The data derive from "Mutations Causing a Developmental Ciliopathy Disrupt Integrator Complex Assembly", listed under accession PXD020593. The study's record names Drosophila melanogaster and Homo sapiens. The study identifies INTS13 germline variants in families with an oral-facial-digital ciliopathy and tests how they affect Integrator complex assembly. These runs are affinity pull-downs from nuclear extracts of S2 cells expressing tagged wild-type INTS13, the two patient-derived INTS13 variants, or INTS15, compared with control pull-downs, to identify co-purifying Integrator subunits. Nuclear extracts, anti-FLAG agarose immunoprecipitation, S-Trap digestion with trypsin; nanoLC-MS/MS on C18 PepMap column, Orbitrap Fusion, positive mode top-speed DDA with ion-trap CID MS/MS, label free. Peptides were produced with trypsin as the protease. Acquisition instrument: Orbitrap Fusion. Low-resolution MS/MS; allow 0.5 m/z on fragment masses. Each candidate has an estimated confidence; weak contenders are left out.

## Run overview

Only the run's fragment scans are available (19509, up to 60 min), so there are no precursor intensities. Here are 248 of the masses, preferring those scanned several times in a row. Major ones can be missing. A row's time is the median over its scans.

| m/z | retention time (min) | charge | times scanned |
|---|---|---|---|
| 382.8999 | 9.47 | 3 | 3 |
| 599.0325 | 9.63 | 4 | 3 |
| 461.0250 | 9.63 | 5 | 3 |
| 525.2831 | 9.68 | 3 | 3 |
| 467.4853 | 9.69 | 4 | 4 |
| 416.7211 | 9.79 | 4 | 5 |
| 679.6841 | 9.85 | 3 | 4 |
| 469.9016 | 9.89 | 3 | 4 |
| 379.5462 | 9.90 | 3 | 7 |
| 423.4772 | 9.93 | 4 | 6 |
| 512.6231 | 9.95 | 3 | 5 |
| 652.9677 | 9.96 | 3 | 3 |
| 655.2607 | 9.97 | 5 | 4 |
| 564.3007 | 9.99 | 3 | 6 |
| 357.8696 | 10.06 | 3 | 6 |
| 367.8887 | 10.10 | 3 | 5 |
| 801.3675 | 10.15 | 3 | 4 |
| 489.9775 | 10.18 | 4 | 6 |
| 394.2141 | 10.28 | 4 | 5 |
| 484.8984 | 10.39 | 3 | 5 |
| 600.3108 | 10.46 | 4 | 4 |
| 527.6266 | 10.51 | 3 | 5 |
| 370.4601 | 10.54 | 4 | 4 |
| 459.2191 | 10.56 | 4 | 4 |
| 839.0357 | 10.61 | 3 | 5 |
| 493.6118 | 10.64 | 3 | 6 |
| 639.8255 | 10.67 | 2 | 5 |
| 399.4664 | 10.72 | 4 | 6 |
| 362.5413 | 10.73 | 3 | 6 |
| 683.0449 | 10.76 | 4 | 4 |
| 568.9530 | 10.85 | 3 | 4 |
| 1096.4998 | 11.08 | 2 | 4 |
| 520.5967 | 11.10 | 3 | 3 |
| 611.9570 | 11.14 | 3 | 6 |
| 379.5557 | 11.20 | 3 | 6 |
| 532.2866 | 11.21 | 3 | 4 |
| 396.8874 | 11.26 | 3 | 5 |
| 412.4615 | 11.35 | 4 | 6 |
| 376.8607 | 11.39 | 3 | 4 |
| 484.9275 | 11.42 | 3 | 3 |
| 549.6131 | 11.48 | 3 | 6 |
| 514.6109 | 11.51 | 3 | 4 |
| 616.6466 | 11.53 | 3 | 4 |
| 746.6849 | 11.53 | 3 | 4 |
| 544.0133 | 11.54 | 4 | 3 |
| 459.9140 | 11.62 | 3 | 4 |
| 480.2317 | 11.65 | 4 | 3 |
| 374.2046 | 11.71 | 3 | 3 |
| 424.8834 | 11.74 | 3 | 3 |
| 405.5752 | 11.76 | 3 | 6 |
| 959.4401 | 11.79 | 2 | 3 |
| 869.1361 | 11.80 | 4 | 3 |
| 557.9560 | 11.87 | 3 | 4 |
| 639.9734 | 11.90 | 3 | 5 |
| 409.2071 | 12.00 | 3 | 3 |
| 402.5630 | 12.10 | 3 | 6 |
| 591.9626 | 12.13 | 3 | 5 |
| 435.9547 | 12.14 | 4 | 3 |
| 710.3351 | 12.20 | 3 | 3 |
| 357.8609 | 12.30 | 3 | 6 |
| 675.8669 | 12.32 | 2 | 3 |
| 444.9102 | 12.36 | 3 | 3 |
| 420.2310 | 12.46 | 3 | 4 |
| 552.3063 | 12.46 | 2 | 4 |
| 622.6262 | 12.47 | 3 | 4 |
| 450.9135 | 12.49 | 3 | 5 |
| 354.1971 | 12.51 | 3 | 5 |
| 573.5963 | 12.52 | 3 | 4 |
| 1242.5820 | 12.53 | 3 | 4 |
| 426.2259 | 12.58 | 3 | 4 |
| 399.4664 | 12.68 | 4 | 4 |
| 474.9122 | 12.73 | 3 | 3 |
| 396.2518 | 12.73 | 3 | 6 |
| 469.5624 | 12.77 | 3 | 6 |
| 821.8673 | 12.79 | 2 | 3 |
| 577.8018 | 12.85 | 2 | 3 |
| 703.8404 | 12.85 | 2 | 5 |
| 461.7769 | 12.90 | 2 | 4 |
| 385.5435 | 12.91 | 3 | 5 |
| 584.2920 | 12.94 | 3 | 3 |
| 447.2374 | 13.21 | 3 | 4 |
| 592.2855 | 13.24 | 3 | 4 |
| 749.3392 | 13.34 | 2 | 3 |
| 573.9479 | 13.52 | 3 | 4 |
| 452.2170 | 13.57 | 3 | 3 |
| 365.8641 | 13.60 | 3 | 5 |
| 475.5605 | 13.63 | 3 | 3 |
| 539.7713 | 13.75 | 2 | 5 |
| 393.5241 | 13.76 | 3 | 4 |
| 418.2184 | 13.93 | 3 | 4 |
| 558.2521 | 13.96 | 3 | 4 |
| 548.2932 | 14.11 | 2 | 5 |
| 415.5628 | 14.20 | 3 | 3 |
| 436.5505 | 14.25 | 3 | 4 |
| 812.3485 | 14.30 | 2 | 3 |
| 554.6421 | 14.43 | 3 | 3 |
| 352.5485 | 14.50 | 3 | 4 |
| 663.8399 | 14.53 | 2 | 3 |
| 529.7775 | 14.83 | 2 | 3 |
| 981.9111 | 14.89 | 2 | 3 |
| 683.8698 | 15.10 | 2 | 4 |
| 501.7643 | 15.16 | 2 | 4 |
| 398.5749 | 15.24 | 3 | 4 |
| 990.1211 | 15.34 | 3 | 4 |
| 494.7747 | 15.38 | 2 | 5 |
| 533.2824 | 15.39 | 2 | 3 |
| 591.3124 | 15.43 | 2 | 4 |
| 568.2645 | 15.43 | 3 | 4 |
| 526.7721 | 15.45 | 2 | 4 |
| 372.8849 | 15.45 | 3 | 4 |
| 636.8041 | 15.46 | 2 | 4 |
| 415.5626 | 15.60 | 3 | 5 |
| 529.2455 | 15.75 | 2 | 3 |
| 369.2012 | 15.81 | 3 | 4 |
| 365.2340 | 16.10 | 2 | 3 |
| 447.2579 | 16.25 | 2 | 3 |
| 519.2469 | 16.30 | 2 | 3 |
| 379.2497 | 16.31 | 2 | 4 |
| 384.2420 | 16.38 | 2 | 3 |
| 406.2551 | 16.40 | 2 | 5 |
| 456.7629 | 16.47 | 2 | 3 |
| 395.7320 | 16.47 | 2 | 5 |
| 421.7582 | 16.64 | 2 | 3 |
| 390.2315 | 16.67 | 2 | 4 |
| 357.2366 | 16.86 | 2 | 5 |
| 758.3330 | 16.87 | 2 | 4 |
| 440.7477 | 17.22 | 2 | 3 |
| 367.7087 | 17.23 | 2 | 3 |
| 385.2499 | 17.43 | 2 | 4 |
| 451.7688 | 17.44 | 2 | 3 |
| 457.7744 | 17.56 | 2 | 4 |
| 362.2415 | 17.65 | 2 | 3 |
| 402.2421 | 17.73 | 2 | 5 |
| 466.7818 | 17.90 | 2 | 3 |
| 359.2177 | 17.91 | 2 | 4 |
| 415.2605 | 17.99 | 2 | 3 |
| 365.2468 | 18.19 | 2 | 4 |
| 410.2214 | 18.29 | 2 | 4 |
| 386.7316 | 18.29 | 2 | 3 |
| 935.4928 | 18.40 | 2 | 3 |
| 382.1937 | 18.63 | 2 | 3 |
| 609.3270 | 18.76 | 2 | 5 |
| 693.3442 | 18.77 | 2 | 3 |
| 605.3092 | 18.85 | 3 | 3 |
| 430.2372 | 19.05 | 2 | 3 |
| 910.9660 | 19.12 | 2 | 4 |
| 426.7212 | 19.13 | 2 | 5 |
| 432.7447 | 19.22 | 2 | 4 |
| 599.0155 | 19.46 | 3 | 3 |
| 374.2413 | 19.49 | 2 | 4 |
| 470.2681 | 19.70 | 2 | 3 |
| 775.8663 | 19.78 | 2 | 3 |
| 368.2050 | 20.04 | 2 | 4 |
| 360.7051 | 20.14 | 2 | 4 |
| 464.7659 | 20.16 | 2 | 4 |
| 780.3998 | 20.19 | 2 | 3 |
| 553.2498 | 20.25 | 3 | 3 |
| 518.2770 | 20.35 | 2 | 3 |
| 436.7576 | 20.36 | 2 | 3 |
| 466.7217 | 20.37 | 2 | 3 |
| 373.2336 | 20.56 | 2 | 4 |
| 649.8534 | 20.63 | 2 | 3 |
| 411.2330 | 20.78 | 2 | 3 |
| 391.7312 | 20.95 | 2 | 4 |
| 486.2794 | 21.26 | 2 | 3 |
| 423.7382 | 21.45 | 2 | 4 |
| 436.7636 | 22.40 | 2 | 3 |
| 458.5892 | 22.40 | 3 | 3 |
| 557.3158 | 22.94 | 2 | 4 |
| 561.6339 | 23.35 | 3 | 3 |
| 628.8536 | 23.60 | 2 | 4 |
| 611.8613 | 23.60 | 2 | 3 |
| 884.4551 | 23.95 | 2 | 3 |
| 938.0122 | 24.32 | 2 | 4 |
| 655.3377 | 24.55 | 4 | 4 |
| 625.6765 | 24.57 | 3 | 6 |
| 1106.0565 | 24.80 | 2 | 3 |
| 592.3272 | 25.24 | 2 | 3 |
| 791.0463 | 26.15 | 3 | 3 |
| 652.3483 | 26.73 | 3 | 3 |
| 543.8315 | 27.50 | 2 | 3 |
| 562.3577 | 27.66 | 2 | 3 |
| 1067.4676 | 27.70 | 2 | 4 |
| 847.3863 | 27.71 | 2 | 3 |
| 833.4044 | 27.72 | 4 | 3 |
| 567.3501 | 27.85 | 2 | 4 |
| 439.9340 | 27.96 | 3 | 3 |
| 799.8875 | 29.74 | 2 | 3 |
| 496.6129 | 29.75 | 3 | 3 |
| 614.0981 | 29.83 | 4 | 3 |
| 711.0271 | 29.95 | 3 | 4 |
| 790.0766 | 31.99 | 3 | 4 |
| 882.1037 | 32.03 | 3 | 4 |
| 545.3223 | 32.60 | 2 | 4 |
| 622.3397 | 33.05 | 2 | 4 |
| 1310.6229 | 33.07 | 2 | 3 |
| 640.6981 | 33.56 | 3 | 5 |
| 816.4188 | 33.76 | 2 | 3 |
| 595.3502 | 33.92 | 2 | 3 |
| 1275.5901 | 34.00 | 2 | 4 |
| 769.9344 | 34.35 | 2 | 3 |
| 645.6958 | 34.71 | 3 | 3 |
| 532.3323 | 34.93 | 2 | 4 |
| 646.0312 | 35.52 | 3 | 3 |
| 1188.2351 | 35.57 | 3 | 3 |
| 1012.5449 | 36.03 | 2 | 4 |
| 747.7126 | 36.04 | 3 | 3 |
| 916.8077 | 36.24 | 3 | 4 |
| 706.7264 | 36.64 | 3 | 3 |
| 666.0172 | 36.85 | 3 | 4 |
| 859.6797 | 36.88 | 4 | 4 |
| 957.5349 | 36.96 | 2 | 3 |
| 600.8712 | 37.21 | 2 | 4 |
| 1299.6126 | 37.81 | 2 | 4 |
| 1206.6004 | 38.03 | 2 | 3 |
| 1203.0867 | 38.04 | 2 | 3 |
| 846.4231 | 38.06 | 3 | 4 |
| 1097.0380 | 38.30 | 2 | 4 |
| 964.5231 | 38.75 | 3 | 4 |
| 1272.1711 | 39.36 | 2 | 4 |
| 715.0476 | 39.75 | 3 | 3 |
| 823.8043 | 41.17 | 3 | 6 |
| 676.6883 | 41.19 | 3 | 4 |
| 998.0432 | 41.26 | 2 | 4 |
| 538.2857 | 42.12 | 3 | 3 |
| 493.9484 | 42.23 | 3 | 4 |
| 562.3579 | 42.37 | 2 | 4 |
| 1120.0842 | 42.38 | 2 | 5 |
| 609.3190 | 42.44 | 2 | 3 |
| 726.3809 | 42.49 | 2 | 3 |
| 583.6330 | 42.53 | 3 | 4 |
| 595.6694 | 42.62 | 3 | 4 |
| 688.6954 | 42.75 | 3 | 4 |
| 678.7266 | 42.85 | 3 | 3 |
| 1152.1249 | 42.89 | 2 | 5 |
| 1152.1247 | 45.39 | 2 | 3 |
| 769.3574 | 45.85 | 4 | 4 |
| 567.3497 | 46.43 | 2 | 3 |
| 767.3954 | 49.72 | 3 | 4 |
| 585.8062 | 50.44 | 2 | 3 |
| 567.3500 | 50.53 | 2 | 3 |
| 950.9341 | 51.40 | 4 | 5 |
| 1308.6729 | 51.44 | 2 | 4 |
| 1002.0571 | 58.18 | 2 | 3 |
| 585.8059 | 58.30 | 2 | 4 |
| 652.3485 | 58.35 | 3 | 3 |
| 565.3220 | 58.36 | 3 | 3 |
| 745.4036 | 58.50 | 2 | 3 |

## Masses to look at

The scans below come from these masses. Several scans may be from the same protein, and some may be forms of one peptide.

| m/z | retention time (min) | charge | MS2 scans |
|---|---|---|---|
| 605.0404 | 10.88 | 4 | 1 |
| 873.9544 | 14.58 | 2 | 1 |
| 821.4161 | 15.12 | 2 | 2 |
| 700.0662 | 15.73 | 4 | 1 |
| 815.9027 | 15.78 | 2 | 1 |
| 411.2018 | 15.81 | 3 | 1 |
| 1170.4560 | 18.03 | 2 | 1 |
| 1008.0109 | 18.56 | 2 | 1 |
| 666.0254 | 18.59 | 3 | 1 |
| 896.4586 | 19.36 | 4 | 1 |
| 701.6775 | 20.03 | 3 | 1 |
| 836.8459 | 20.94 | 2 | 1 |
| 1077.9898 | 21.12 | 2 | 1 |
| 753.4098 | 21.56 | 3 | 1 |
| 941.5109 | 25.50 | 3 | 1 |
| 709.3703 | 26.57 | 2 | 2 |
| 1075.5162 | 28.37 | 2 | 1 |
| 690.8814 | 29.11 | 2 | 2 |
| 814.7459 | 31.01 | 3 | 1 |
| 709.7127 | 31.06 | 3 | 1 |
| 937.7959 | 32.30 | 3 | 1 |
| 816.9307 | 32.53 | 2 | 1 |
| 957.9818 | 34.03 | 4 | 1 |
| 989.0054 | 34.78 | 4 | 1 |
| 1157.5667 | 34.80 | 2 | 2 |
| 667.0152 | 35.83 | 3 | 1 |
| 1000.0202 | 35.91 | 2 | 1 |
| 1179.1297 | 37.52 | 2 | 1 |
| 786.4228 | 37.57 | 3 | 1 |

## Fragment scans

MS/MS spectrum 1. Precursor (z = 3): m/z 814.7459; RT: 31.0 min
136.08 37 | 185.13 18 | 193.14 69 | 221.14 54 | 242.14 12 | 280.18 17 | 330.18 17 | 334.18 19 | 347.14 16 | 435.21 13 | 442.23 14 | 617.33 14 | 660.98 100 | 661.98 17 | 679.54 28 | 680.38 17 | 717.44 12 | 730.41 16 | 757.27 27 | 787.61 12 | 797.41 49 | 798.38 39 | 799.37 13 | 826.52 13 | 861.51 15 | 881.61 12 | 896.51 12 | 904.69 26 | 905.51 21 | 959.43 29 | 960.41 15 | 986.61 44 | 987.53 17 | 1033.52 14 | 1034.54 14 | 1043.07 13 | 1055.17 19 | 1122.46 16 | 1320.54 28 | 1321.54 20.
Peak identities:
mz,ion
617.33,y5+
730.41,y6+ +I
959.43,y9+ +GGD
717.44,y13++
826.52,y15++ +SM
1055.17,y19++
221.14,b2+ +GY
334.18,b3+ +L
435.21,b4+ +T
881.61,y16-H2O++
193.14,a2+
660.98,y12++ or b12++
1122.46,y10+ or b10+
1320.54,b12+ or y12+
136.08,immonium Y
960.41,y9+ iso1
Best candidate: GYLTDLQSMIPTYGGDINDIKK (strong, 90%)

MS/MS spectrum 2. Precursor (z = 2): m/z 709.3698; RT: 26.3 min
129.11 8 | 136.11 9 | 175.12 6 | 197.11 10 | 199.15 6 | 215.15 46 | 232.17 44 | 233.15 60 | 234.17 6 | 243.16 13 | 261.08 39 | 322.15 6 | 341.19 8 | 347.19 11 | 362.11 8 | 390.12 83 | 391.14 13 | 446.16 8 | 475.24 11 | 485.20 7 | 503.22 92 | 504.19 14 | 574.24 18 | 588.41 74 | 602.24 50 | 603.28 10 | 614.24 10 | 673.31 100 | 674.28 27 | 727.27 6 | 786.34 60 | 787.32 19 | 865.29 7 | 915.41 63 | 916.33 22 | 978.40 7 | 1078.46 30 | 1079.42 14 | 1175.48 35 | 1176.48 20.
Peak identities:
mz,ion
175.12,y1+ +R
347.19,y3+ +GD
1175.48,y11+
588.41,y11++
243.16,b2+ +NQ
390.12,b3+ +M[+15.9949]
215.15,a2+
362.11,a3+
475.24,a4+
503.22,y4+ or b4+
574.24,b5+ or y5+
915.41,y9+ or b9+
391.14,b3+ iso1
1176.48,y11+ iso1
Best candidate: NQM[+15.9949]LAAAKARGDR (moderate, 65%); alternatively NQM[+15.9949]LAAAKARDGR (very weak, 15%); alternatively IEFIEEKQPER (very weak, 10%)

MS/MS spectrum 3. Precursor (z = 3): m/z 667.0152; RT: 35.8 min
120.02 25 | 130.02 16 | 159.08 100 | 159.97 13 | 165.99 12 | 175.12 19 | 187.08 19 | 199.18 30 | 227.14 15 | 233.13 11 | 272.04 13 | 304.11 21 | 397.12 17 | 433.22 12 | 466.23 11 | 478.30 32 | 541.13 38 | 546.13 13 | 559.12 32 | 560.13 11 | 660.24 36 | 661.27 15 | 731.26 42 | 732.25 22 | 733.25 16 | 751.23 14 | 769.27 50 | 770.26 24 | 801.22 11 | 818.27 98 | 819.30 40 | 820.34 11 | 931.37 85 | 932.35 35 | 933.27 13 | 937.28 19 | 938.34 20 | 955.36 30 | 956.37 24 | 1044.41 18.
Peak identities:
mz,ion
175.12,y1+ +R
304.11,y2+ +E
433.22,y3+ +E
546.13,y4+ +L
660.24,y5+ +N
731.26,y6+ +A
818.27,y7+ +S
931.37,y8+ +L
466.23,y8++
1044.41,y9+ +I
559.12,b5+
769.27,b7+ +PL
955.36,b8+ +W
478.30,b8++
801.22,y7-NH3+
541.13,b5-H2O+
751.23,b7-H2O+
159.08,immonium W
560.13,b5+ iso1
661.27,y5+ iso1
732.25,y6+ iso1
770.26,b7+ iso1
819.30,y7+ iso1
932.35,y8+ iso1
Best candidate: C[+57.0215]PTSIPLWILSANLEER (very strong, 99%)

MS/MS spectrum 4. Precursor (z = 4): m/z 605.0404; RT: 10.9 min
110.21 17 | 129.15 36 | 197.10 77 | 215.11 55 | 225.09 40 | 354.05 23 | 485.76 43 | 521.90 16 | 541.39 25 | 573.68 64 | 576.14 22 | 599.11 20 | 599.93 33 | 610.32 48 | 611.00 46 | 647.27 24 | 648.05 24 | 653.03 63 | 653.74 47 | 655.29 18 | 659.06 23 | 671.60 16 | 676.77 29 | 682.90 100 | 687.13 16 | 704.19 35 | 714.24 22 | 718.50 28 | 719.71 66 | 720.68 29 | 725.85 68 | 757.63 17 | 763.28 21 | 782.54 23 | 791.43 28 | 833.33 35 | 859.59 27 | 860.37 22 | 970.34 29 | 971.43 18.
Peak identities:
mz,ion
576.14,y5+
704.19,y6+ +Q
833.33,y7+ +E
970.34,y8+ +H
599.11,y10++ +VQ
791.43,y13++ +QQQ
573.68,y14+++ +H
659.06,y16+++ +QQ
682.90,y17+++ +A
725.85,y18+++ +E
611.00,b10++
225.09,b2-H2O+
354.05,b3-H2O+
215.11,a2+
110.21,immonium H
971.43,y8+ iso1
Best candidate: ELEAQQHQQQVQHEQMQAAR (very strong, 99%)

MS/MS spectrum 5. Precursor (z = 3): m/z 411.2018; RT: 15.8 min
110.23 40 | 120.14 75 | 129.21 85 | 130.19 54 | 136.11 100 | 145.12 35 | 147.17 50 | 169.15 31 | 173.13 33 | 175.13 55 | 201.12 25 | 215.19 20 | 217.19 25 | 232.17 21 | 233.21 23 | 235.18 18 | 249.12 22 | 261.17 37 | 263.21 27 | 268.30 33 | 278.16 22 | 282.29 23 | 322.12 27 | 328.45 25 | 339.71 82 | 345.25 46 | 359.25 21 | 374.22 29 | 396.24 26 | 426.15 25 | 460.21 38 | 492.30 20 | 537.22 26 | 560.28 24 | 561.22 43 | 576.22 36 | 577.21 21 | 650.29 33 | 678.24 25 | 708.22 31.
Peak identities: -
Best candidate: unidentified

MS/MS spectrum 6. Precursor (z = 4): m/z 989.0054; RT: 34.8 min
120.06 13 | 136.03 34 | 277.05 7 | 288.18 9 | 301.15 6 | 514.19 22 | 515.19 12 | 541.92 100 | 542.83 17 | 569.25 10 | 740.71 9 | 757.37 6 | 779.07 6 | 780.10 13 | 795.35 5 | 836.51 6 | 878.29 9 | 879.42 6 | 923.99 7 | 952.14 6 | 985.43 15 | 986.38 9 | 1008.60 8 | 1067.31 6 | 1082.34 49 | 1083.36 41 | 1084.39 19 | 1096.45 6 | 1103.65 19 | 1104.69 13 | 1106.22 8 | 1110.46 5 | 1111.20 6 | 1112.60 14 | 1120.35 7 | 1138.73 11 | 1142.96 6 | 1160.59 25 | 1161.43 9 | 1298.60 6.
Peak identities:
mz,ion
288.18,y2+ +LR
514.19,y4+ +PE
757.37,y6+ +QD
985.43,y8+ +PM
1082.34,y9+ +P
541.92,y9++
301.15,b3+ +SVN
795.35,b15++
923.99,b17++ +TR
1103.65,b20++ +PVY
1160.59,b21++ +I
1298.60,b23++ +FE
120.06,immonium F
136.03,immonium Y
986.38,y8+ iso1
1083.36,y9+ iso1
Best candidate: SVNMNFLKPGSAETLTRPVYIFEYLPPMQDPELR (strong, 90%)

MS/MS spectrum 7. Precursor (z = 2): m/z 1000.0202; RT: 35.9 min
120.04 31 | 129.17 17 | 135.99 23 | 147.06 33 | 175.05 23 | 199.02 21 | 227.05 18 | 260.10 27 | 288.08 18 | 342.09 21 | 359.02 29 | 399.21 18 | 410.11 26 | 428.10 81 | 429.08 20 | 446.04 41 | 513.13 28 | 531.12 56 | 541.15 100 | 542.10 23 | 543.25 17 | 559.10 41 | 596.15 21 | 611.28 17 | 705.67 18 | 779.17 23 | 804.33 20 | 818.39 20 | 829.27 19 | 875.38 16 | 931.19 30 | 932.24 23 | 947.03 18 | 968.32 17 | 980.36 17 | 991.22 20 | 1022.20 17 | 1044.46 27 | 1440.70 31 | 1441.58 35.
The same neutral mass as scan 3, in a different charge state and at about the same time. Recurring here: scan 3's b5+, y1+, y7+ and y9+.
Peak identities:
mz,ion
175.05,y1+ +R
818.39,y7+
1044.46,y9+ +IL
1440.70,y12+ +PLW
359.02,b3+ +C[+57.0215]PT
446.04,b4+ +S
559.10,b5+ +I
428.10,b4-H2O+
541.15,b5-H2O+
531.12,a5+
991.22,p-H2O++
429.08,b4-H2O+ iso1
542.10,b5-H2O+ iso1
1441.58,y12+ iso1
Best candidate: C[+57.0215]PTSIPLWILSANLEER (strong, 90%)

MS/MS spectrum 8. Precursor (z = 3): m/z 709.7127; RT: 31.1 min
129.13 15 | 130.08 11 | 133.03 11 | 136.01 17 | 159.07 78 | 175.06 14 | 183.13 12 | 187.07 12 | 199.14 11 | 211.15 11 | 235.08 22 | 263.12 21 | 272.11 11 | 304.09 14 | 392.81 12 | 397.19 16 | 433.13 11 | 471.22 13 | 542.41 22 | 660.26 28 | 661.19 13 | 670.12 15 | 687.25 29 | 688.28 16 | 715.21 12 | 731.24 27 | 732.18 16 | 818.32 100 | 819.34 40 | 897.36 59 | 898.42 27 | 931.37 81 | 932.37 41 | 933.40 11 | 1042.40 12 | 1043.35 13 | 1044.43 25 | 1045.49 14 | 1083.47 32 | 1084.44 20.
Against scan 7, the neutral mass is about 128.09 Da heavier. Recurring here: scan 7's y1+, y7+ and y9+. Shifted by that mass: scan 7's b5+ to 687.25 (b6+ here).
Peak identities:
mz,ion
175.06,y1+ +R
304.09,y2+ +E
433.13,y3+ +E
660.26,y5+ +NL
731.24,y6+ +A
818.32,y7+ +S
931.37,y8+ +L
1044.43,y9+ +I
687.25,b6+
392.81,b7++ +P
897.36,b8+ +L
1083.47,b9+ +W
542.41,b9++
272.11,b2-NH3+
159.07,immonium W
661.19,y5+ iso1
688.28,b6+ iso1
732.18,y6+ iso1
819.34,y7+ iso1
898.42,b8+ iso1
932.37,y8+ iso1
1045.49,y9+ iso1
1084.44,b9+ iso1
Best candidate: KC[+57.0215]PTSIPLWILSANLEER (very strong, 99%)

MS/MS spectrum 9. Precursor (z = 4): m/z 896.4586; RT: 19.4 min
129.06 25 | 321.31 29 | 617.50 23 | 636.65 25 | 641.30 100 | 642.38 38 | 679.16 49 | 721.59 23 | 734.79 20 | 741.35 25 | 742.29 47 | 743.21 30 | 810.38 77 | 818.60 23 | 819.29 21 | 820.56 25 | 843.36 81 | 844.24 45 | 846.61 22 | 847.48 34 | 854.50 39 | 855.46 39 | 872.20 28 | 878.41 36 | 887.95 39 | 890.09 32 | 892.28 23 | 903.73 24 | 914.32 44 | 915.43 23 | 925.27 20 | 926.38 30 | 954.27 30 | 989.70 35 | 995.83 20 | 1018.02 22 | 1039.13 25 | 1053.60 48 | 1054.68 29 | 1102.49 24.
Peak identities:
mz,ion
641.30,y5+
321.31,y5++
742.29,y6+ +T
843.36,y7+ +T
914.32,y8+ +A
1102.49,y10+ +ST
741.35,b7+
855.46,b8+ +N
819.29,b16++
854.50,b17++ +A
890.09,b18++ +A
925.27,b19++ +A
617.50,b19+++
954.27,b20++ +G
636.65,b20+++
989.70,b21++ +A
1018.02,b22++ +G
679.16,b22+++
1053.60,b23++ +A
844.24,y7+ iso1
915.43,y8+ iso1
Best candidate: IKGLTEVNDDKPSPAAAAAGAGATGSESTATTPQLQR with an M+1 precursor (strong, 90%)

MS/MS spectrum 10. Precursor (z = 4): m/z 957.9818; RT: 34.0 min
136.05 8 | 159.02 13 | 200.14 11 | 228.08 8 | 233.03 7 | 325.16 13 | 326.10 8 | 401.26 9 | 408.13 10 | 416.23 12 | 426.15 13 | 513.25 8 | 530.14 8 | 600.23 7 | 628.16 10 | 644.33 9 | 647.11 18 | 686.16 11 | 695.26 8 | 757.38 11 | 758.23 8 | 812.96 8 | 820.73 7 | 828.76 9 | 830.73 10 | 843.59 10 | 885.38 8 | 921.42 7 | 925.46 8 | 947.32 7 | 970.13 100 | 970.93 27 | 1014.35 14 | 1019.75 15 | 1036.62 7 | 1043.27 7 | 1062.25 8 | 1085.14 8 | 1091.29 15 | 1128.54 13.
Peak identities:
mz,ion
416.23,y3+ +LRK
644.33,y5+ +LD
757.38,y14++
843.59,y16++ +AT
921.42,y18++ +GV
970.13,y19++ +P
647.11,y19+++
1019.75,y20++ +V
1085.14,y21++ +M
1128.54,y22++ +S
1062.25,y32+++
1091.29,y33+++ +S
228.08,b2+ +NL
695.26,b15++
513.25,y4-H2O+
325.16,b4-NH3+
628.16,b7-NH3+
1043.27,b11-H2O+
200.14,a2+
530.14,a6+
Best candidate: NLGGESSSTLDPSSGLASMVPGVATPGMLTPTGDLDLRK (strong, 90%)

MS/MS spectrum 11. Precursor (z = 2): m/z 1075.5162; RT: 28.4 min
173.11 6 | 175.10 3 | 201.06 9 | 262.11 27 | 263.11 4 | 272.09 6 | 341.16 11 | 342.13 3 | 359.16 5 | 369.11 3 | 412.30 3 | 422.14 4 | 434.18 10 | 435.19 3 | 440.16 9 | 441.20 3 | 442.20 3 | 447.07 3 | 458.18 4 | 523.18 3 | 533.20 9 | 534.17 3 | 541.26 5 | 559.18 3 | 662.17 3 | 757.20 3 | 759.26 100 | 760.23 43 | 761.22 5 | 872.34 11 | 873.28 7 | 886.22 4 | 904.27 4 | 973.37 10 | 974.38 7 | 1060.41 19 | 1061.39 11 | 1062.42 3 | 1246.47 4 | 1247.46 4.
Peak identities:
mz,ion
175.10,y1+ +R
262.11,y2+ +S
434.18,y4+ +GD
533.20,y5+ +V
662.17,y6+ +E
759.26,y7+ +P
872.34,y8+ +I
973.37,y9+ +T
1060.41,y10+ +S
1246.47,y11+ +W
201.06,b2+ +SL
272.09,b3+ +A
359.16,b4+ +S
458.18,b5+ +V
559.18,b6+ +T
904.27,b9+ +SEE
341.16,b4-H2O+
440.16,b5-H2O+
541.26,b6-H2O+
757.20,b8-H2O+
886.22,b9-H2O+
173.11,a2+
435.19,y4+ iso1
534.17,y5+ iso1
760.23,y7+ iso1
873.28,y8+ iso1
974.38,y9+ iso1
1061.39,y10+ iso1
1247.46,y11+ iso1
Best candidate: SLASVTSEEWSTIPEVGDSR (very strong, 99%)

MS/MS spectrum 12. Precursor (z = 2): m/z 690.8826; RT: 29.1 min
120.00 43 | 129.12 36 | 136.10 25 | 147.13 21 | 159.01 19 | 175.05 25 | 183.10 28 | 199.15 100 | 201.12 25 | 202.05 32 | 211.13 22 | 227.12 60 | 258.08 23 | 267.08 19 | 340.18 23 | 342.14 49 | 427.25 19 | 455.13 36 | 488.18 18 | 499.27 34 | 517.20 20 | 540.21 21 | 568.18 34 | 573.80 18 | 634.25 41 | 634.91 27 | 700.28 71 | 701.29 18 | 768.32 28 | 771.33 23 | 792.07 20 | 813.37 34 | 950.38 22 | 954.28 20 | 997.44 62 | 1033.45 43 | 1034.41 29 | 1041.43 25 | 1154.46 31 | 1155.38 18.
Peak identities:
mz,ion
147.13,y1+ +K
488.18,y4+ +IVE
700.28,y6+ +PD
813.37,y7+ +I
1041.43,y9+ +DI
634.25,y11++ +PE
211.13,b2+ +LP
340.18,b3+ +E
455.13,b4+ +D
568.18,b5+ +I
258.08,y2-H2O+
183.10,a2+
540.21,a5+
701.29,y6+ iso1
Best candidate: LPEDIIPDIVEK (very strong, 99%)

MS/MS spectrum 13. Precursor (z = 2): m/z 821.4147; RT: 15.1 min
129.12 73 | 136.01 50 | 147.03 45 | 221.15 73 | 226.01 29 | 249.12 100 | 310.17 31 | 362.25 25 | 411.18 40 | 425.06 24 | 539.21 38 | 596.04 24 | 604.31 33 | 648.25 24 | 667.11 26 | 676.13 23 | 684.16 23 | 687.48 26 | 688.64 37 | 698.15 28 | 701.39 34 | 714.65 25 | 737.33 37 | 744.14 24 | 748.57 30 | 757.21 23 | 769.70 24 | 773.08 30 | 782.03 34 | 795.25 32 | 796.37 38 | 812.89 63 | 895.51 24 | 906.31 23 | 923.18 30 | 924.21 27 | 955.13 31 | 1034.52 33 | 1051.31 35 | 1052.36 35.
Peak identities:
mz,ion
147.03,y1+ +K
310.17,y2+ +Y
411.18,y3+ +T
539.21,y4+ +Q
667.11,y5+ +Q
795.25,y6+ +Q
923.18,y7+ +Q
1051.31,y8+ +Q
249.12,b2+ +TF
362.25,b3+ +I
129.12,y1-H2O+
906.31,y7-NH3+
701.39,b6-H2O+
221.15,a2+
136.01,immonium Y
Best candidate: TFITQQQQQQTYK (very strong, 99%)

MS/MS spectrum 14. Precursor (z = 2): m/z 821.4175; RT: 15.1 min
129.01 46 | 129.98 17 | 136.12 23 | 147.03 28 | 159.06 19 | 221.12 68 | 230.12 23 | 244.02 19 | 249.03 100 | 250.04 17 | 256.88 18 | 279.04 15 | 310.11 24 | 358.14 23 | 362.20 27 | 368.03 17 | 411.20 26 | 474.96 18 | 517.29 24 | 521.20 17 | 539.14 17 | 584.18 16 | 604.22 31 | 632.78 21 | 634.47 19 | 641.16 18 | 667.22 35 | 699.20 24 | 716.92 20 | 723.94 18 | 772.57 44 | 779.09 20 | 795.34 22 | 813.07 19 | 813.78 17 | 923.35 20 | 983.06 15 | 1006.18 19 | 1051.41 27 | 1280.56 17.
The same precursor as scan 13 and at about the same time. Shared peaks include scan 13's y1+, y2+, y3+, y4+, y5+, y6+, y7+ and y8+.
Peak identities:
mz,ion
147.03,y1+ +K
310.11,y2+ +Y
411.20,y3+ +T
539.14,y4+ +Q
667.22,y5+ +Q
795.34,y6+ +Q
923.35,y7+ +Q
1051.41,y8+ +Q
1280.56,y10+ +TQ
249.03,b2+ +TF
362.20,b3+ +I
129.01,y1-H2O+
521.20,y4-H2O+
517.29,y8-H2O++
221.12,a2+
136.12,immonium Y
Best candidate: TFITQQQQQQTYK (very strong, 99%)

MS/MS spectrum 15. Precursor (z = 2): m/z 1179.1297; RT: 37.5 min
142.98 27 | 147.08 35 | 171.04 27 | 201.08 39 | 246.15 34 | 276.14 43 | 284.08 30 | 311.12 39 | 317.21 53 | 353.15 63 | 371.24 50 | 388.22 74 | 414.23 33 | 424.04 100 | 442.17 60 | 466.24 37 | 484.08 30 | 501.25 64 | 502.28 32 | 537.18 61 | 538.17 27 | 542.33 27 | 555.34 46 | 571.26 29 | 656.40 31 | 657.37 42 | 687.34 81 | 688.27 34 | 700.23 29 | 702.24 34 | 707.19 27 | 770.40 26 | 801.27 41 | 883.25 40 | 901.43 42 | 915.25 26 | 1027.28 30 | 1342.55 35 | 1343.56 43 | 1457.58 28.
Peak identities:
mz,ion
147.08,y1+ +K
246.15,y2+ +V
317.21,y3+ +A
388.22,y4+ +A
501.25,y5+ +L
687.34,y6+ +W
1342.55,y12+
171.04,b2+ +GI
284.08,b3+ +L
371.24,b4+ +S
555.34,b6+ +LA
702.24,b7+ +F
901.43,b9+ +QA
353.15,b4-H2O+
466.24,b5-H2O+
142.98,a2+
688.27,y6+ iso1
Best candidate: GILSLAFQANPNSEDIWLAAVK (very strong, 99%)

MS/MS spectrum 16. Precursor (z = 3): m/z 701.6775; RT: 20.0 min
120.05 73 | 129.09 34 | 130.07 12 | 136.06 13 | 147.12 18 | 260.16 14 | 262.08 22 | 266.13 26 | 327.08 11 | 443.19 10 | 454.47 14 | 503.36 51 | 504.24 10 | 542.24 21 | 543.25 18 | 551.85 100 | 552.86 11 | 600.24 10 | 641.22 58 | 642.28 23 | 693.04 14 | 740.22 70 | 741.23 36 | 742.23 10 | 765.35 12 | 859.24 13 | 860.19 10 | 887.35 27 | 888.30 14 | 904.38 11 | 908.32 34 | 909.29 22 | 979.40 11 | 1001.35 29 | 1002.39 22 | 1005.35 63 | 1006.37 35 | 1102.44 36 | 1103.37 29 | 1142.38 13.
Peak identities:
mz,ion
147.12,y1+ +K
260.16,y4++ +DKE
908.32,y7+ +PEY
1005.35,y8+ +P
503.36,y8++
1102.44,y9+ +P
551.85,y9++
266.13,b2+ +HQ
542.24,b4+ +FE
641.22,b5+ +V
740.22,b6+ +V
887.35,b7+ +F
1001.35,b8+ +N
979.40,b16++
129.09,y1-H2O+
120.05,immonium F
136.06,immonium Y
642.28,b5+ iso1
741.23,b6+ iso1
888.30,b7+ iso1
909.29,y7+ iso1
1002.39,b8+ iso1
1006.37,y8+ iso1
1103.37,y9+ iso1
Best candidate: HQFEVVFNPPPEYDKEK (very strong, 99%)

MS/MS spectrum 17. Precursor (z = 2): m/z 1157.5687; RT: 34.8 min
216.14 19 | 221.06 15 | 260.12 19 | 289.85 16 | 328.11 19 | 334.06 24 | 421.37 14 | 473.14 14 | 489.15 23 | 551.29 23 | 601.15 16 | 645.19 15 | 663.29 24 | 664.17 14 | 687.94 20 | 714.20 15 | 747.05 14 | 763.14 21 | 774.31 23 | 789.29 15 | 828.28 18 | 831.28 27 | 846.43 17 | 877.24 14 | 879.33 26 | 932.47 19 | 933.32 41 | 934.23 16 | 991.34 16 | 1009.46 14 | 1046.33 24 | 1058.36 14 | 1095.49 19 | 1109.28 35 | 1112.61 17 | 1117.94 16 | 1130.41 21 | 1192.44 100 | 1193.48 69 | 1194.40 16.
Against scan 1, the neutral mass is about 128.09 Da lighter. Recurring here: that scan's b2+ and b3+. Moved by the same mass: scan 1's y5+ to 489.15 (y4+ here), y9+ to 831.28 (y8+ here).
Peak identities:
mz,ion
260.12,y2+ +IK
489.15,y4+ +ND
831.28,y8+
1095.49,y10+ +TY
1192.44,y11+ +P
221.06,b2+ +GY
334.06,b3+ +L
663.29,b6+ +TDL
1009.46,b9+ +QSM
645.19,b6-H2O+
991.34,b9-H2O+
774.31,y7+ or b7-NH3+
1193.48,y11+ iso1
Best candidate: GYLTDLQSMIPTYGGDINDIK (very strong, 99%)

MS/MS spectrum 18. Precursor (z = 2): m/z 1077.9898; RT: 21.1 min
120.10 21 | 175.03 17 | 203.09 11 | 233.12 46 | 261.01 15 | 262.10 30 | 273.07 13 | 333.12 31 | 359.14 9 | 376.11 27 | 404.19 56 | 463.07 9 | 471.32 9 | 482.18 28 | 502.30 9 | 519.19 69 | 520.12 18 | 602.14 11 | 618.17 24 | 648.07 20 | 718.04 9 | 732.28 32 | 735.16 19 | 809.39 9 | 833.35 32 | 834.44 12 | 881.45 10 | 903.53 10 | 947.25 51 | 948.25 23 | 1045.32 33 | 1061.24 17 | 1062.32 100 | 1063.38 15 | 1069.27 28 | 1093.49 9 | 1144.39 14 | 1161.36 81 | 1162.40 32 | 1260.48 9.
Peak identities:
mz,ion
175.03,y1+ +R
262.10,y2+ +S
333.12,y3+ +A
404.19,y4+ +A
519.19,y5+ +D
618.17,y6+ +V
732.28,y7+ +N
833.35,y8+ +T
947.25,y9+ +N
1062.32,y10+ +D
1161.36,y11+ +V
1260.48,y12+ +V
261.01,b2+ +FL
376.11,b3+ +D
463.07,b4+ +S
520.12,b5+ +G
648.07,b6+ +Q
735.16,b7+ +S
1093.49,b10+ +C[+57.0215]VV
1045.32,y10-NH3+
1144.39,y11-NH3+
809.39,y15-H2O++
881.45,y17-H2O++
233.12,a2+
834.44,y8+ iso1
948.25,y9+ iso1
1063.38,y10+ iso1
1162.40,y11+ iso1
Best candidate: FLDSGQSC[+57.0215]VVDNTNVDAASR (very strong, 99%)

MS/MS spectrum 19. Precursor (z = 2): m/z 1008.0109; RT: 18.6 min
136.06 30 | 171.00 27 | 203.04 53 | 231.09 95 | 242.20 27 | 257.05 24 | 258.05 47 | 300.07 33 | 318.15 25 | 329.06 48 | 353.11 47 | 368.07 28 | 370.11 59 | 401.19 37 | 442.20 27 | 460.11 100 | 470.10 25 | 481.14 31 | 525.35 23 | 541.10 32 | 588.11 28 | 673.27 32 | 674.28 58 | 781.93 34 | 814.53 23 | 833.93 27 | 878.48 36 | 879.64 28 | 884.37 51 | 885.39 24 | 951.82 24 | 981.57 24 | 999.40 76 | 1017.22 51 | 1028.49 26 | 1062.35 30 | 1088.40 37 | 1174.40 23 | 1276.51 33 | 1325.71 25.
Peak identities:
mz,ion
673.27,y5+
1017.22,y9+
1088.40,y10+ +A
1276.51,y12+ +ST
242.20,b2+ +QI
370.11,b3+ +Q
814.53,y15-H2O++
353.11,b3-NH3+
481.14,b4-NH3+
470.10,a4+
Best candidate: QIQQQLSTAGSAEQLEQR (strong, 90%)

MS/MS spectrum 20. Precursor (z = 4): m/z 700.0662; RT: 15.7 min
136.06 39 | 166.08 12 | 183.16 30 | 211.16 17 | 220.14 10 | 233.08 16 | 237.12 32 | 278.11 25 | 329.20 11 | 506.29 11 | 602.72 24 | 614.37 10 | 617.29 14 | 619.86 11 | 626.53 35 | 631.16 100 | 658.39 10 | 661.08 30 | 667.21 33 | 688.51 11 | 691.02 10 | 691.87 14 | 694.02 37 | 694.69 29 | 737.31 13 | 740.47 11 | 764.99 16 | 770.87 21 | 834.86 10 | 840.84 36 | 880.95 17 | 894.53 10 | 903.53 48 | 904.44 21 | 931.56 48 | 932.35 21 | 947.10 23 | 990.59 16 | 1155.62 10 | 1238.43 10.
Peak identities:
mz,ion
617.29,y5+
506.29,y9++
614.37,y11++ +TD
740.47,y13++ +DH
903.53,y16++ +PTQ
602.72,y16+++
947.10,y17++ +S
990.59,y18++ +S
661.08,y18+++
737.31,y20+++ +DN
1155.62,y21++ +T
770.87,y21+++
840.84,y23+++ +PL
278.11,b2+ +YN
136.06,immonium Y
Best candidate: YNPLTDNSSPTQDHTDGSHLNEQAR (strong, 90%)

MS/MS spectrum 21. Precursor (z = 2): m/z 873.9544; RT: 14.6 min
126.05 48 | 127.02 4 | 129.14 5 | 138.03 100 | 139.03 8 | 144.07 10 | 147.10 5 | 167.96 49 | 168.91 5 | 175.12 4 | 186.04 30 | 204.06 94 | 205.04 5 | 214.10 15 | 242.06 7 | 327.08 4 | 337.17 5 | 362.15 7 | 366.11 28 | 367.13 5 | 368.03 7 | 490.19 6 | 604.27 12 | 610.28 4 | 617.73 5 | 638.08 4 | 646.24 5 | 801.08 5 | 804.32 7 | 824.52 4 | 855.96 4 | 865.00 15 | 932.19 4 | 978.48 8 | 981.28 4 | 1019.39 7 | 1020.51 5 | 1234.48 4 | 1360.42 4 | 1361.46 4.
Peak identities:
mz,ion
147.10,y1+ +K
362.15,y3+ +SQ
490.19,y4+ +Q
604.27,y5+ +N
804.32,y7+ +SI
1019.39,y9+ +SQ
1234.48,y11+ +SQ
617.73,y11++
242.06,b2+ +QI
337.17,b3-H2O+
214.10,a2+
327.08,a3+
865.00,p-H2O++
1020.51,y9+ iso1
Best candidate: QILSASQSQSINQSQK (strong, 90%)

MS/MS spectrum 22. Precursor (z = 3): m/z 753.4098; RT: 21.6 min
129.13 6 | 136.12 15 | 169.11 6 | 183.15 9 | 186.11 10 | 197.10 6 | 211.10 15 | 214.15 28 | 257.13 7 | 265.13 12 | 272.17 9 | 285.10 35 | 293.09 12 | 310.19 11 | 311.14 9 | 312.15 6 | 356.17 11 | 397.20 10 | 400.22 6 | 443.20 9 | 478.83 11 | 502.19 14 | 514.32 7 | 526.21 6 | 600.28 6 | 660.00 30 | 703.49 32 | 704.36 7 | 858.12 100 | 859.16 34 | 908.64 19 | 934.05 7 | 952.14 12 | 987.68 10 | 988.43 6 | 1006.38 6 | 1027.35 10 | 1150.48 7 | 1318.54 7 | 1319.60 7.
Peak identities:
mz,ion
272.17,y2+ +PR
400.22,y3+ +K
600.28,y5+ +TV
1150.48,y11+
1318.54,y13+ +PA
660.00,y13++
703.49,y14++ +S
858.12,y17++ +PLV
908.64,y18++ +T
952.14,y19++ +S
987.68,y20++ +A
214.15,b2+ +VN
285.10,b3+ +A
356.17,b4+ +A
443.20,b5+ +S
988.43,y9-H2O+
197.10,b2-NH3+
526.21,b6-H2O+
186.11,a2+
257.13,a3+
1319.60,y13+ iso1
Best candidate: VNAASTPLVSPAGSFSTATVKPR (very strong, 99%)

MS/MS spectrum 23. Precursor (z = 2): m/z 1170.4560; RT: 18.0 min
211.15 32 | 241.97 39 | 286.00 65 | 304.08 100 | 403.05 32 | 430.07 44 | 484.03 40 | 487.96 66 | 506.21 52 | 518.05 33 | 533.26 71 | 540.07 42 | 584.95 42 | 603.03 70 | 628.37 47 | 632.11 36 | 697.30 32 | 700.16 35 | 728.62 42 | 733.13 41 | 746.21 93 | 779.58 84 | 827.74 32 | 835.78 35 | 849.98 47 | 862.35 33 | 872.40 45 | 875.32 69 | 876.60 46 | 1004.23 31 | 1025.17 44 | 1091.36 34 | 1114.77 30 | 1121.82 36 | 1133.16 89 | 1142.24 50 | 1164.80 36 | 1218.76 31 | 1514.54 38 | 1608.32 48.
Peak identities:
mz,ion
403.05,y3+ +EVR
518.05,y4+ +D
632.11,y5+ +N
746.21,y6+ +N
875.32,y7+ +E
1004.23,y8+ +E
1133.16,y9+ +E
304.08,b3+ +TSD
506.21,b5+ +MA
733.13,b7+ +NL
286.00,b3-H2O+
603.03,b6-NH3+
Best candidate: TSDMANLDDEDEEENNDEVR (very strong, 99%)

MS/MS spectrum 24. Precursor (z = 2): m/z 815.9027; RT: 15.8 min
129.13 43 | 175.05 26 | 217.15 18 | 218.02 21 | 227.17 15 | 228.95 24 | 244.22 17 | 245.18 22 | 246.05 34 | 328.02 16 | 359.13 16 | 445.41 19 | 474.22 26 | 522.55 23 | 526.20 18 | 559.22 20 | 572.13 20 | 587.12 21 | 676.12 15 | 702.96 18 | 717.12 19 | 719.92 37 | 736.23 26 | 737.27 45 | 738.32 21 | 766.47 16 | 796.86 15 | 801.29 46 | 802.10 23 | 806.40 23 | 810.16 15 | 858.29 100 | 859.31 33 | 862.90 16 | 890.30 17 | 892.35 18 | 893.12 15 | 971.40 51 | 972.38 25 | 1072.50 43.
Peak identities:
mz,ion
175.05,y1+ +R
801.29,y7+
858.29,y8+ +G
971.40,y9+ +L
1072.50,y10+ +T
246.05,b2+ +NM
559.22,b5+ +ANQ
228.95,b2-NH3+
218.02,a2+
802.10,y7+ iso1
859.31,y8+ iso1
972.38,y9+ iso1
Best candidate: NMANQTLGPNTTNVR (strong, 90%)

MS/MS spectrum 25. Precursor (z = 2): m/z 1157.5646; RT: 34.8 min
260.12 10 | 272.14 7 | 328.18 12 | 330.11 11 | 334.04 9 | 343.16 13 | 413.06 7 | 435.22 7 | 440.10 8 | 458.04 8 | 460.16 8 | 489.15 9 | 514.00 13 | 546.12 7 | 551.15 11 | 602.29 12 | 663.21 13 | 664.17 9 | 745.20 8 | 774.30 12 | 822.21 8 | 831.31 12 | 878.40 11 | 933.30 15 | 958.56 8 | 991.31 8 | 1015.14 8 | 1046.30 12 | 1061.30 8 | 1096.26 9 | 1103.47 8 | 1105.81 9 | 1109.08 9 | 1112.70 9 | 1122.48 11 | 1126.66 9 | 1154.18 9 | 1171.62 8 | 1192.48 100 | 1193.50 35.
The same precursor as scan 17 and at about the same time. The peaks in common include that scan's b3+, b6+, y2+, y4+, y8+ and y11+.
Peak identities:
mz,ion
260.12,y2+ +IK
489.15,y4+ +ND
602.29,y5+ +I
831.31,y8+ +GGD
1192.48,y11+ +PTY
334.04,b3+ +GYL
435.22,b4+ +T
663.21,b6+ +DL
878.40,b8+ +QS
1122.48,b10+ +MI
991.31,b9-H2O+
774.30,y7+ or b7-NH3+
1193.50,y11+ iso1
Best candidate: GYLTDLQSMIPTYGGDINDIK (very strong, 99%)

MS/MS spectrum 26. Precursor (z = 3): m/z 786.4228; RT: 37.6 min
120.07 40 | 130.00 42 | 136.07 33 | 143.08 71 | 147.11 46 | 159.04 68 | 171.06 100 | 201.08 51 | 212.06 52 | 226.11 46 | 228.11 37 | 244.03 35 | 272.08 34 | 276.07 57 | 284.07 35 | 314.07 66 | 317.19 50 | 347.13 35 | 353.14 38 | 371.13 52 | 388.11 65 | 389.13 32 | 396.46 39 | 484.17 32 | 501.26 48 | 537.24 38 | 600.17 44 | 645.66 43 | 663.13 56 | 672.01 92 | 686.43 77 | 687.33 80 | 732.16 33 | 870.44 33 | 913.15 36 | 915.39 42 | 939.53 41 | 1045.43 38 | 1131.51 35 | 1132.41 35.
Same neutral mass as scan 15, at another charge and at about the same time. The peaks in common include scan 15's b2+, b3+, b4+, y1+, y3+, y4+, y5+ and y6+.
Peak identities:
mz,ion
147.11,y1+ +K
317.19,y3+ +AV
388.11,y4+ +A
501.26,y5+ +L
687.33,y6+ +W
915.39,y8+ +DI
1131.51,y10+ +SE
672.01,y12++ +PN
171.06,b2+ +GI
284.07,b3+ +L
371.13,b4+ +S
484.17,b5+ +L
228.11,y2-H2O+
353.14,b4-H2O+
537.24,b6-H2O+
143.08,a2+
120.07,immonium F
159.04,immonium W
Best candidate: GILSLAFQANPNSEDIWLAAVK (very strong, 99%)

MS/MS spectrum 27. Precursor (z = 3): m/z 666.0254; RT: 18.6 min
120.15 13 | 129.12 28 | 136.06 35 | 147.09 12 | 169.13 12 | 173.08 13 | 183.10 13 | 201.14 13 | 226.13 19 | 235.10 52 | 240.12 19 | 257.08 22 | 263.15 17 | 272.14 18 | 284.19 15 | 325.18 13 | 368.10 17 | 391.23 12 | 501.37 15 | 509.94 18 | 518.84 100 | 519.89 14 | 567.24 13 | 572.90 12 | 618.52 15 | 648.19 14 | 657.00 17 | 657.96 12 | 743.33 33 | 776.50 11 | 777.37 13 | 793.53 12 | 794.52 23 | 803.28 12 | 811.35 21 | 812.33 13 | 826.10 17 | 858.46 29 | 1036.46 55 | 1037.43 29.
Peak identities:
mz,ion
147.09,y1+ +K
284.19,y2+ +H
811.35,y7+
1036.46,y9+ +PQ
518.84,y9++
803.28,y14++
263.15,b2+ +YV
391.23,b3+ +Q
129.12,y1-H2O+
509.94,y9-H2O++
858.46,y15-H2O++
743.33,b6-NH3+
235.10,a2+
794.52,y14-H2O++ or y7-NH3+
136.06,immonium Y
812.33,y7+ iso1
1037.43,y9+ iso1
Best candidate: YVQQQISLPQGTQLQHK (very strong, 99%)

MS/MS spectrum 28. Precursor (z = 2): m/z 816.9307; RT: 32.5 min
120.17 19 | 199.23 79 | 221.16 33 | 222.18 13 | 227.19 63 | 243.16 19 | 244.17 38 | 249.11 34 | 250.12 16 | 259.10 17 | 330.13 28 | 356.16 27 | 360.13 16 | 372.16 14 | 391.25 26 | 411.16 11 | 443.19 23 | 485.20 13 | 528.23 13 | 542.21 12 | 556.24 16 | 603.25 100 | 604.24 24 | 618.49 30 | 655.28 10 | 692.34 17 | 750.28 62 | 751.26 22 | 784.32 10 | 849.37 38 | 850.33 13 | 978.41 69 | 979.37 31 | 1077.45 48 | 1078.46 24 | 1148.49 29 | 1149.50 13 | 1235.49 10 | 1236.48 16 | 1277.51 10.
Peak identities:
mz,ion
244.17,y2+ +PK
391.25,y3+ +F
603.25,y5+ +PD
750.28,y6+ +F
849.37,y7+ +V
978.41,y8+ +E
1077.45,y9+ +V
1148.49,y10+ +A
1277.51,y11+ +E
227.19,b2+ +LL
356.16,b3+ +E
485.20,b4+ +E
556.24,b5+ +A
655.28,b6+ +V
784.32,b7+ +E
199.23,a2+
528.23,a5+
120.17,immonium F
604.24,y5+ iso1
751.26,y6+ iso1
850.33,y7+ iso1
979.37,y8+ iso1
1078.46,y9+ iso1
1149.50,y10+ iso1
Best candidate: LLEEAVEVFPDFPK (very strong, 99%)

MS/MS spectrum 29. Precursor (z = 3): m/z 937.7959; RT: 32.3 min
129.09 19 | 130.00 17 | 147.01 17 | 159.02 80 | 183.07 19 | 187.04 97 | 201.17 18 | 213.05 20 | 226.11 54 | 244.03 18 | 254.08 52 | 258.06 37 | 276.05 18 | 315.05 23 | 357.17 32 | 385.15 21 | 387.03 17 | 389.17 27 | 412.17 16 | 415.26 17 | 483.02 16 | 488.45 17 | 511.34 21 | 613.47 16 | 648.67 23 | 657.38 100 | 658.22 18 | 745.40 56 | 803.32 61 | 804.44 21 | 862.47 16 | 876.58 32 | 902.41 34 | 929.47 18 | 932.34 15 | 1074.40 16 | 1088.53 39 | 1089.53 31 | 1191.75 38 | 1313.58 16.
Peak identities:
mz,ion
147.01,y1+ +K
276.05,y2+ +E
389.17,y3+ +I
803.32,y7+
902.41,y8+ +V
1088.53,y9+ +W
657.38,y11++ +PQ
876.58,y15++
1191.75,y21++
187.04,b2+ +DA
258.06,b3+ +A
315.05,b4+ +G
862.47,b17++
129.09,y1-H2O+
412.17,b5-H2O+
1313.58,y11+ or y24++
159.02,immonium W
804.44,y7+ iso1
1089.53,y9+ iso1
Best candidate: DAAGDSESTLLHETAPQWVTDVVIEK (very strong, 99%)

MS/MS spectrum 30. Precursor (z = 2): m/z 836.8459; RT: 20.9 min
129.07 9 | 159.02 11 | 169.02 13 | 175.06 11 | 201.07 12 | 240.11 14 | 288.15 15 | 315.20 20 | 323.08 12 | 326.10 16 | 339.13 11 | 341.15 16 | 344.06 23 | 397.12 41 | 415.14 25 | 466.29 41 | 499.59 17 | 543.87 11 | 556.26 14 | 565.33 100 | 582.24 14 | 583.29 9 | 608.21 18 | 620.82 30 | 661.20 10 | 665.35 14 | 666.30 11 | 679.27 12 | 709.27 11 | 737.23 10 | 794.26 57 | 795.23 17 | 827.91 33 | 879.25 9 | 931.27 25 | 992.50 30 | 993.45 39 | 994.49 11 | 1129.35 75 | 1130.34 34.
Peak identities:
mz,ion
175.06,y1+ +R
608.21,y4+ +SWC[+57.0215]
737.23,y5+ +E
794.26,y6+ +G
931.27,y7+ +H
466.29,y7++
1129.35,y9+ +PT
565.33,y9++
665.35,y11++ +AE
709.27,y12++ +S
344.06,b3+ +C[+39.9949]IS
415.14,b4+ +A
879.25,b8+
556.26,y9-H2O++
620.82,y10-H2O++
326.10,b3-H2O+
397.12,b4-H2O+
827.91,p-H2O++
159.02,immonium W
795.23,y6+ iso1
1130.34,y9+ iso1
Best candidate: C[+39.9949]ISAEPTHGESWC[+57.0215]R (moderate, 75%)

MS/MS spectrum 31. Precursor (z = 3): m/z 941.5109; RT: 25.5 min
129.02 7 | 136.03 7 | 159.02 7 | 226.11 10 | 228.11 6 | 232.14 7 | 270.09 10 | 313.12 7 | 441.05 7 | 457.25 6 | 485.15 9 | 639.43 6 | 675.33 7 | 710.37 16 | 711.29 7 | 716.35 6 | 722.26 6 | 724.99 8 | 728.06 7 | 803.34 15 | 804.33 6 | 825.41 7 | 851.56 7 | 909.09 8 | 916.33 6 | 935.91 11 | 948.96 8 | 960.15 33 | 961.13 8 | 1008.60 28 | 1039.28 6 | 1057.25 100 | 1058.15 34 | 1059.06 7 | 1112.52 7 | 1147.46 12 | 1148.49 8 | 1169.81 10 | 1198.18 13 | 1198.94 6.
Peak identities:
mz,ion
716.35,y6+
803.34,y7+ +S
916.33,y8+ +L
1147.46,y11+ +GSS
960.15,y18++
1008.60,y19++ +P
1057.25,y20++ +P
1169.81,y22++ +PQ
1198.18,y23++ +G
270.09,b3+ +IGV
485.15,b6+ +ASG
710.37,b8+ +PQ
675.33,b14++
313.12,a4+
457.25,a6+
711.29,b8+ iso1
804.33,y7+ iso1
1148.49,y11+ iso1
Best candidate: IGVASGPQPPPPHIVIDGSSLSTQAQLR (strong, 90%)

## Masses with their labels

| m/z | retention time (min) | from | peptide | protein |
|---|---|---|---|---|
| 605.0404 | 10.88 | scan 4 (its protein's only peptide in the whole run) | ELEAQQHQQQVQHEQMQAAR | E(Pc) (rests on one peptide) |
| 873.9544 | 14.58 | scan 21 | QILSASQSQSINQSQK | upSET |
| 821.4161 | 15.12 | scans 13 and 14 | TFITQQQQQQTYK | upSET |
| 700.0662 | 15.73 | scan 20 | YNPLTDNSSPTQDHTDGSHLNEQAR | ttk |
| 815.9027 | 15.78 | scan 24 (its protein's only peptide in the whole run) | NMANQTLGPNTTNVR | Nup154 (rests on one peptide) |
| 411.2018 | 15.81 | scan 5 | not assigned | - |
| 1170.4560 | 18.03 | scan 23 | TSDMANLDDEDEEENNDEVR | Rat1 |
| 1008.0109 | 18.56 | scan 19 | QIQQQLSTAGSAEQLEQR | upSET |
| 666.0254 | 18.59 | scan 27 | YVQQQISLPQGTQLQHK | upSET |
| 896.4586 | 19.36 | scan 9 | IKGLTEVNDDKPSPAAAAAGAGATGSESTATTPQLQR with an M+1 precursor | ttk |
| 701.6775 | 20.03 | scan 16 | HQFEVVFNPPPEYDKEK | PNKP |
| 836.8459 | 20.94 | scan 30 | C[+39.9949]ISAEPTHGESWC[+57.0215]R (uncertain) | Prp6, if the peptide is right |
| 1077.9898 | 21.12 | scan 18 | FLDSGQSC[+57.0215]VVDNTNVDAASR | PNKP |
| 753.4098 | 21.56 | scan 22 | VNAASTPLVSPAGSFSTATVKPR | ttk |
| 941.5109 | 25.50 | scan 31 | IGVASGPQPPPPHIVIDGSSLSTQAQLR | upSET |
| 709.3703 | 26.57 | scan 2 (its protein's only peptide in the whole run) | NQM[+15.9949]LAAAKARGDR (uncertain) | IP10544p (Q4V3M9), if the peptide is right (rests on one peptide) |
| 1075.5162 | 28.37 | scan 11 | SLASVTSEEWSTIPEVGDSR | Prp6 |
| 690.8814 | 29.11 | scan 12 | LPEDIIPDIVEK | Taf3 |
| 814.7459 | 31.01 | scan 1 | GYLTDLQSMIPTYGGDINDIKK | Prp6 |
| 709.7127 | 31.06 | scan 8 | KC[+57.0215]PTSIPLWILSANLEER | Prp6 |
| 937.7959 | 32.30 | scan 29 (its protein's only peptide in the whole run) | DAAGDSESTLLHETAPQWVTDVVIEK | Uaf1 (rests on one peptide) |
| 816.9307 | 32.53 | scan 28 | LLEEAVEVFPDFPK | Prp6 |
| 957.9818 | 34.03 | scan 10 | NLGGESSSTLDPSSGLASMVPGVATPGMLTPTGDLDLRK | Prp6 |
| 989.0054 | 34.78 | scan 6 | SVNMNFLKPGSAETLTRPVYIFEYLPPMQDPELR | Taf3 |
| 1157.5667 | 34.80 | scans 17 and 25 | GYLTDLQSMIPTYGGDINDIK | Prp6 |
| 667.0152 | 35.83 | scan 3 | C[+57.0215]PTSIPLWILSANLEER | Prp6 |
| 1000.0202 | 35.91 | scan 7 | C[+57.0215]PTSIPLWILSANLEER | Prp6 |
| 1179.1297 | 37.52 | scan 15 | GILSLAFQANPNSEDIWLAAVK | Prp6 |
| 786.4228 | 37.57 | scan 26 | GILSLAFQANPNSEDIWLAAVK | Prp6 |

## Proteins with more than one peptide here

- Scans 1, 3, 7, 8, 10, 11, 15, 17, 25, 26 and 28: 8 peptides of Pre-mRNA-processing factor 6 (Prp6, Q9VVU6, Drosophila melanogaster). These scans cover residues 152-171, 194-232, 262-283, 619-640, 687-700 and 728-745 of its 931 residues. Scan 30 may belong here too.
- Scans 6 and 12: 2 peptides of Bip2 protein (Taf3, Q9XZU7, Drosophila melanogaster). These scans cover residues 105-138 and 220-231 of its 1408 residues.
- Scans 9, 20 and 22: 3 peptides of Protein tramtrack, beta isoform (ttk, P17789, Drosophila melanogaster). These scans cover residues 113-149, 320-344 and 398-420 of its 643 residues.
- Scans 13, 14, 19, 21, 27 and 31: 5 peptides of UpSET, isoform A (upSET, Q9VUB5, Drosophila melanogaster). These scans cover residues 29-56, 68-83, 299-311, 360-376 and 1100-1117 of its 3146 residues.
- Scans 16 and 18: 2 peptides of RE13646p (PNKP, Q8MZ20, Drosophila melanogaster). These scans cover residues 111-127 and 412-431 of its 523 residues.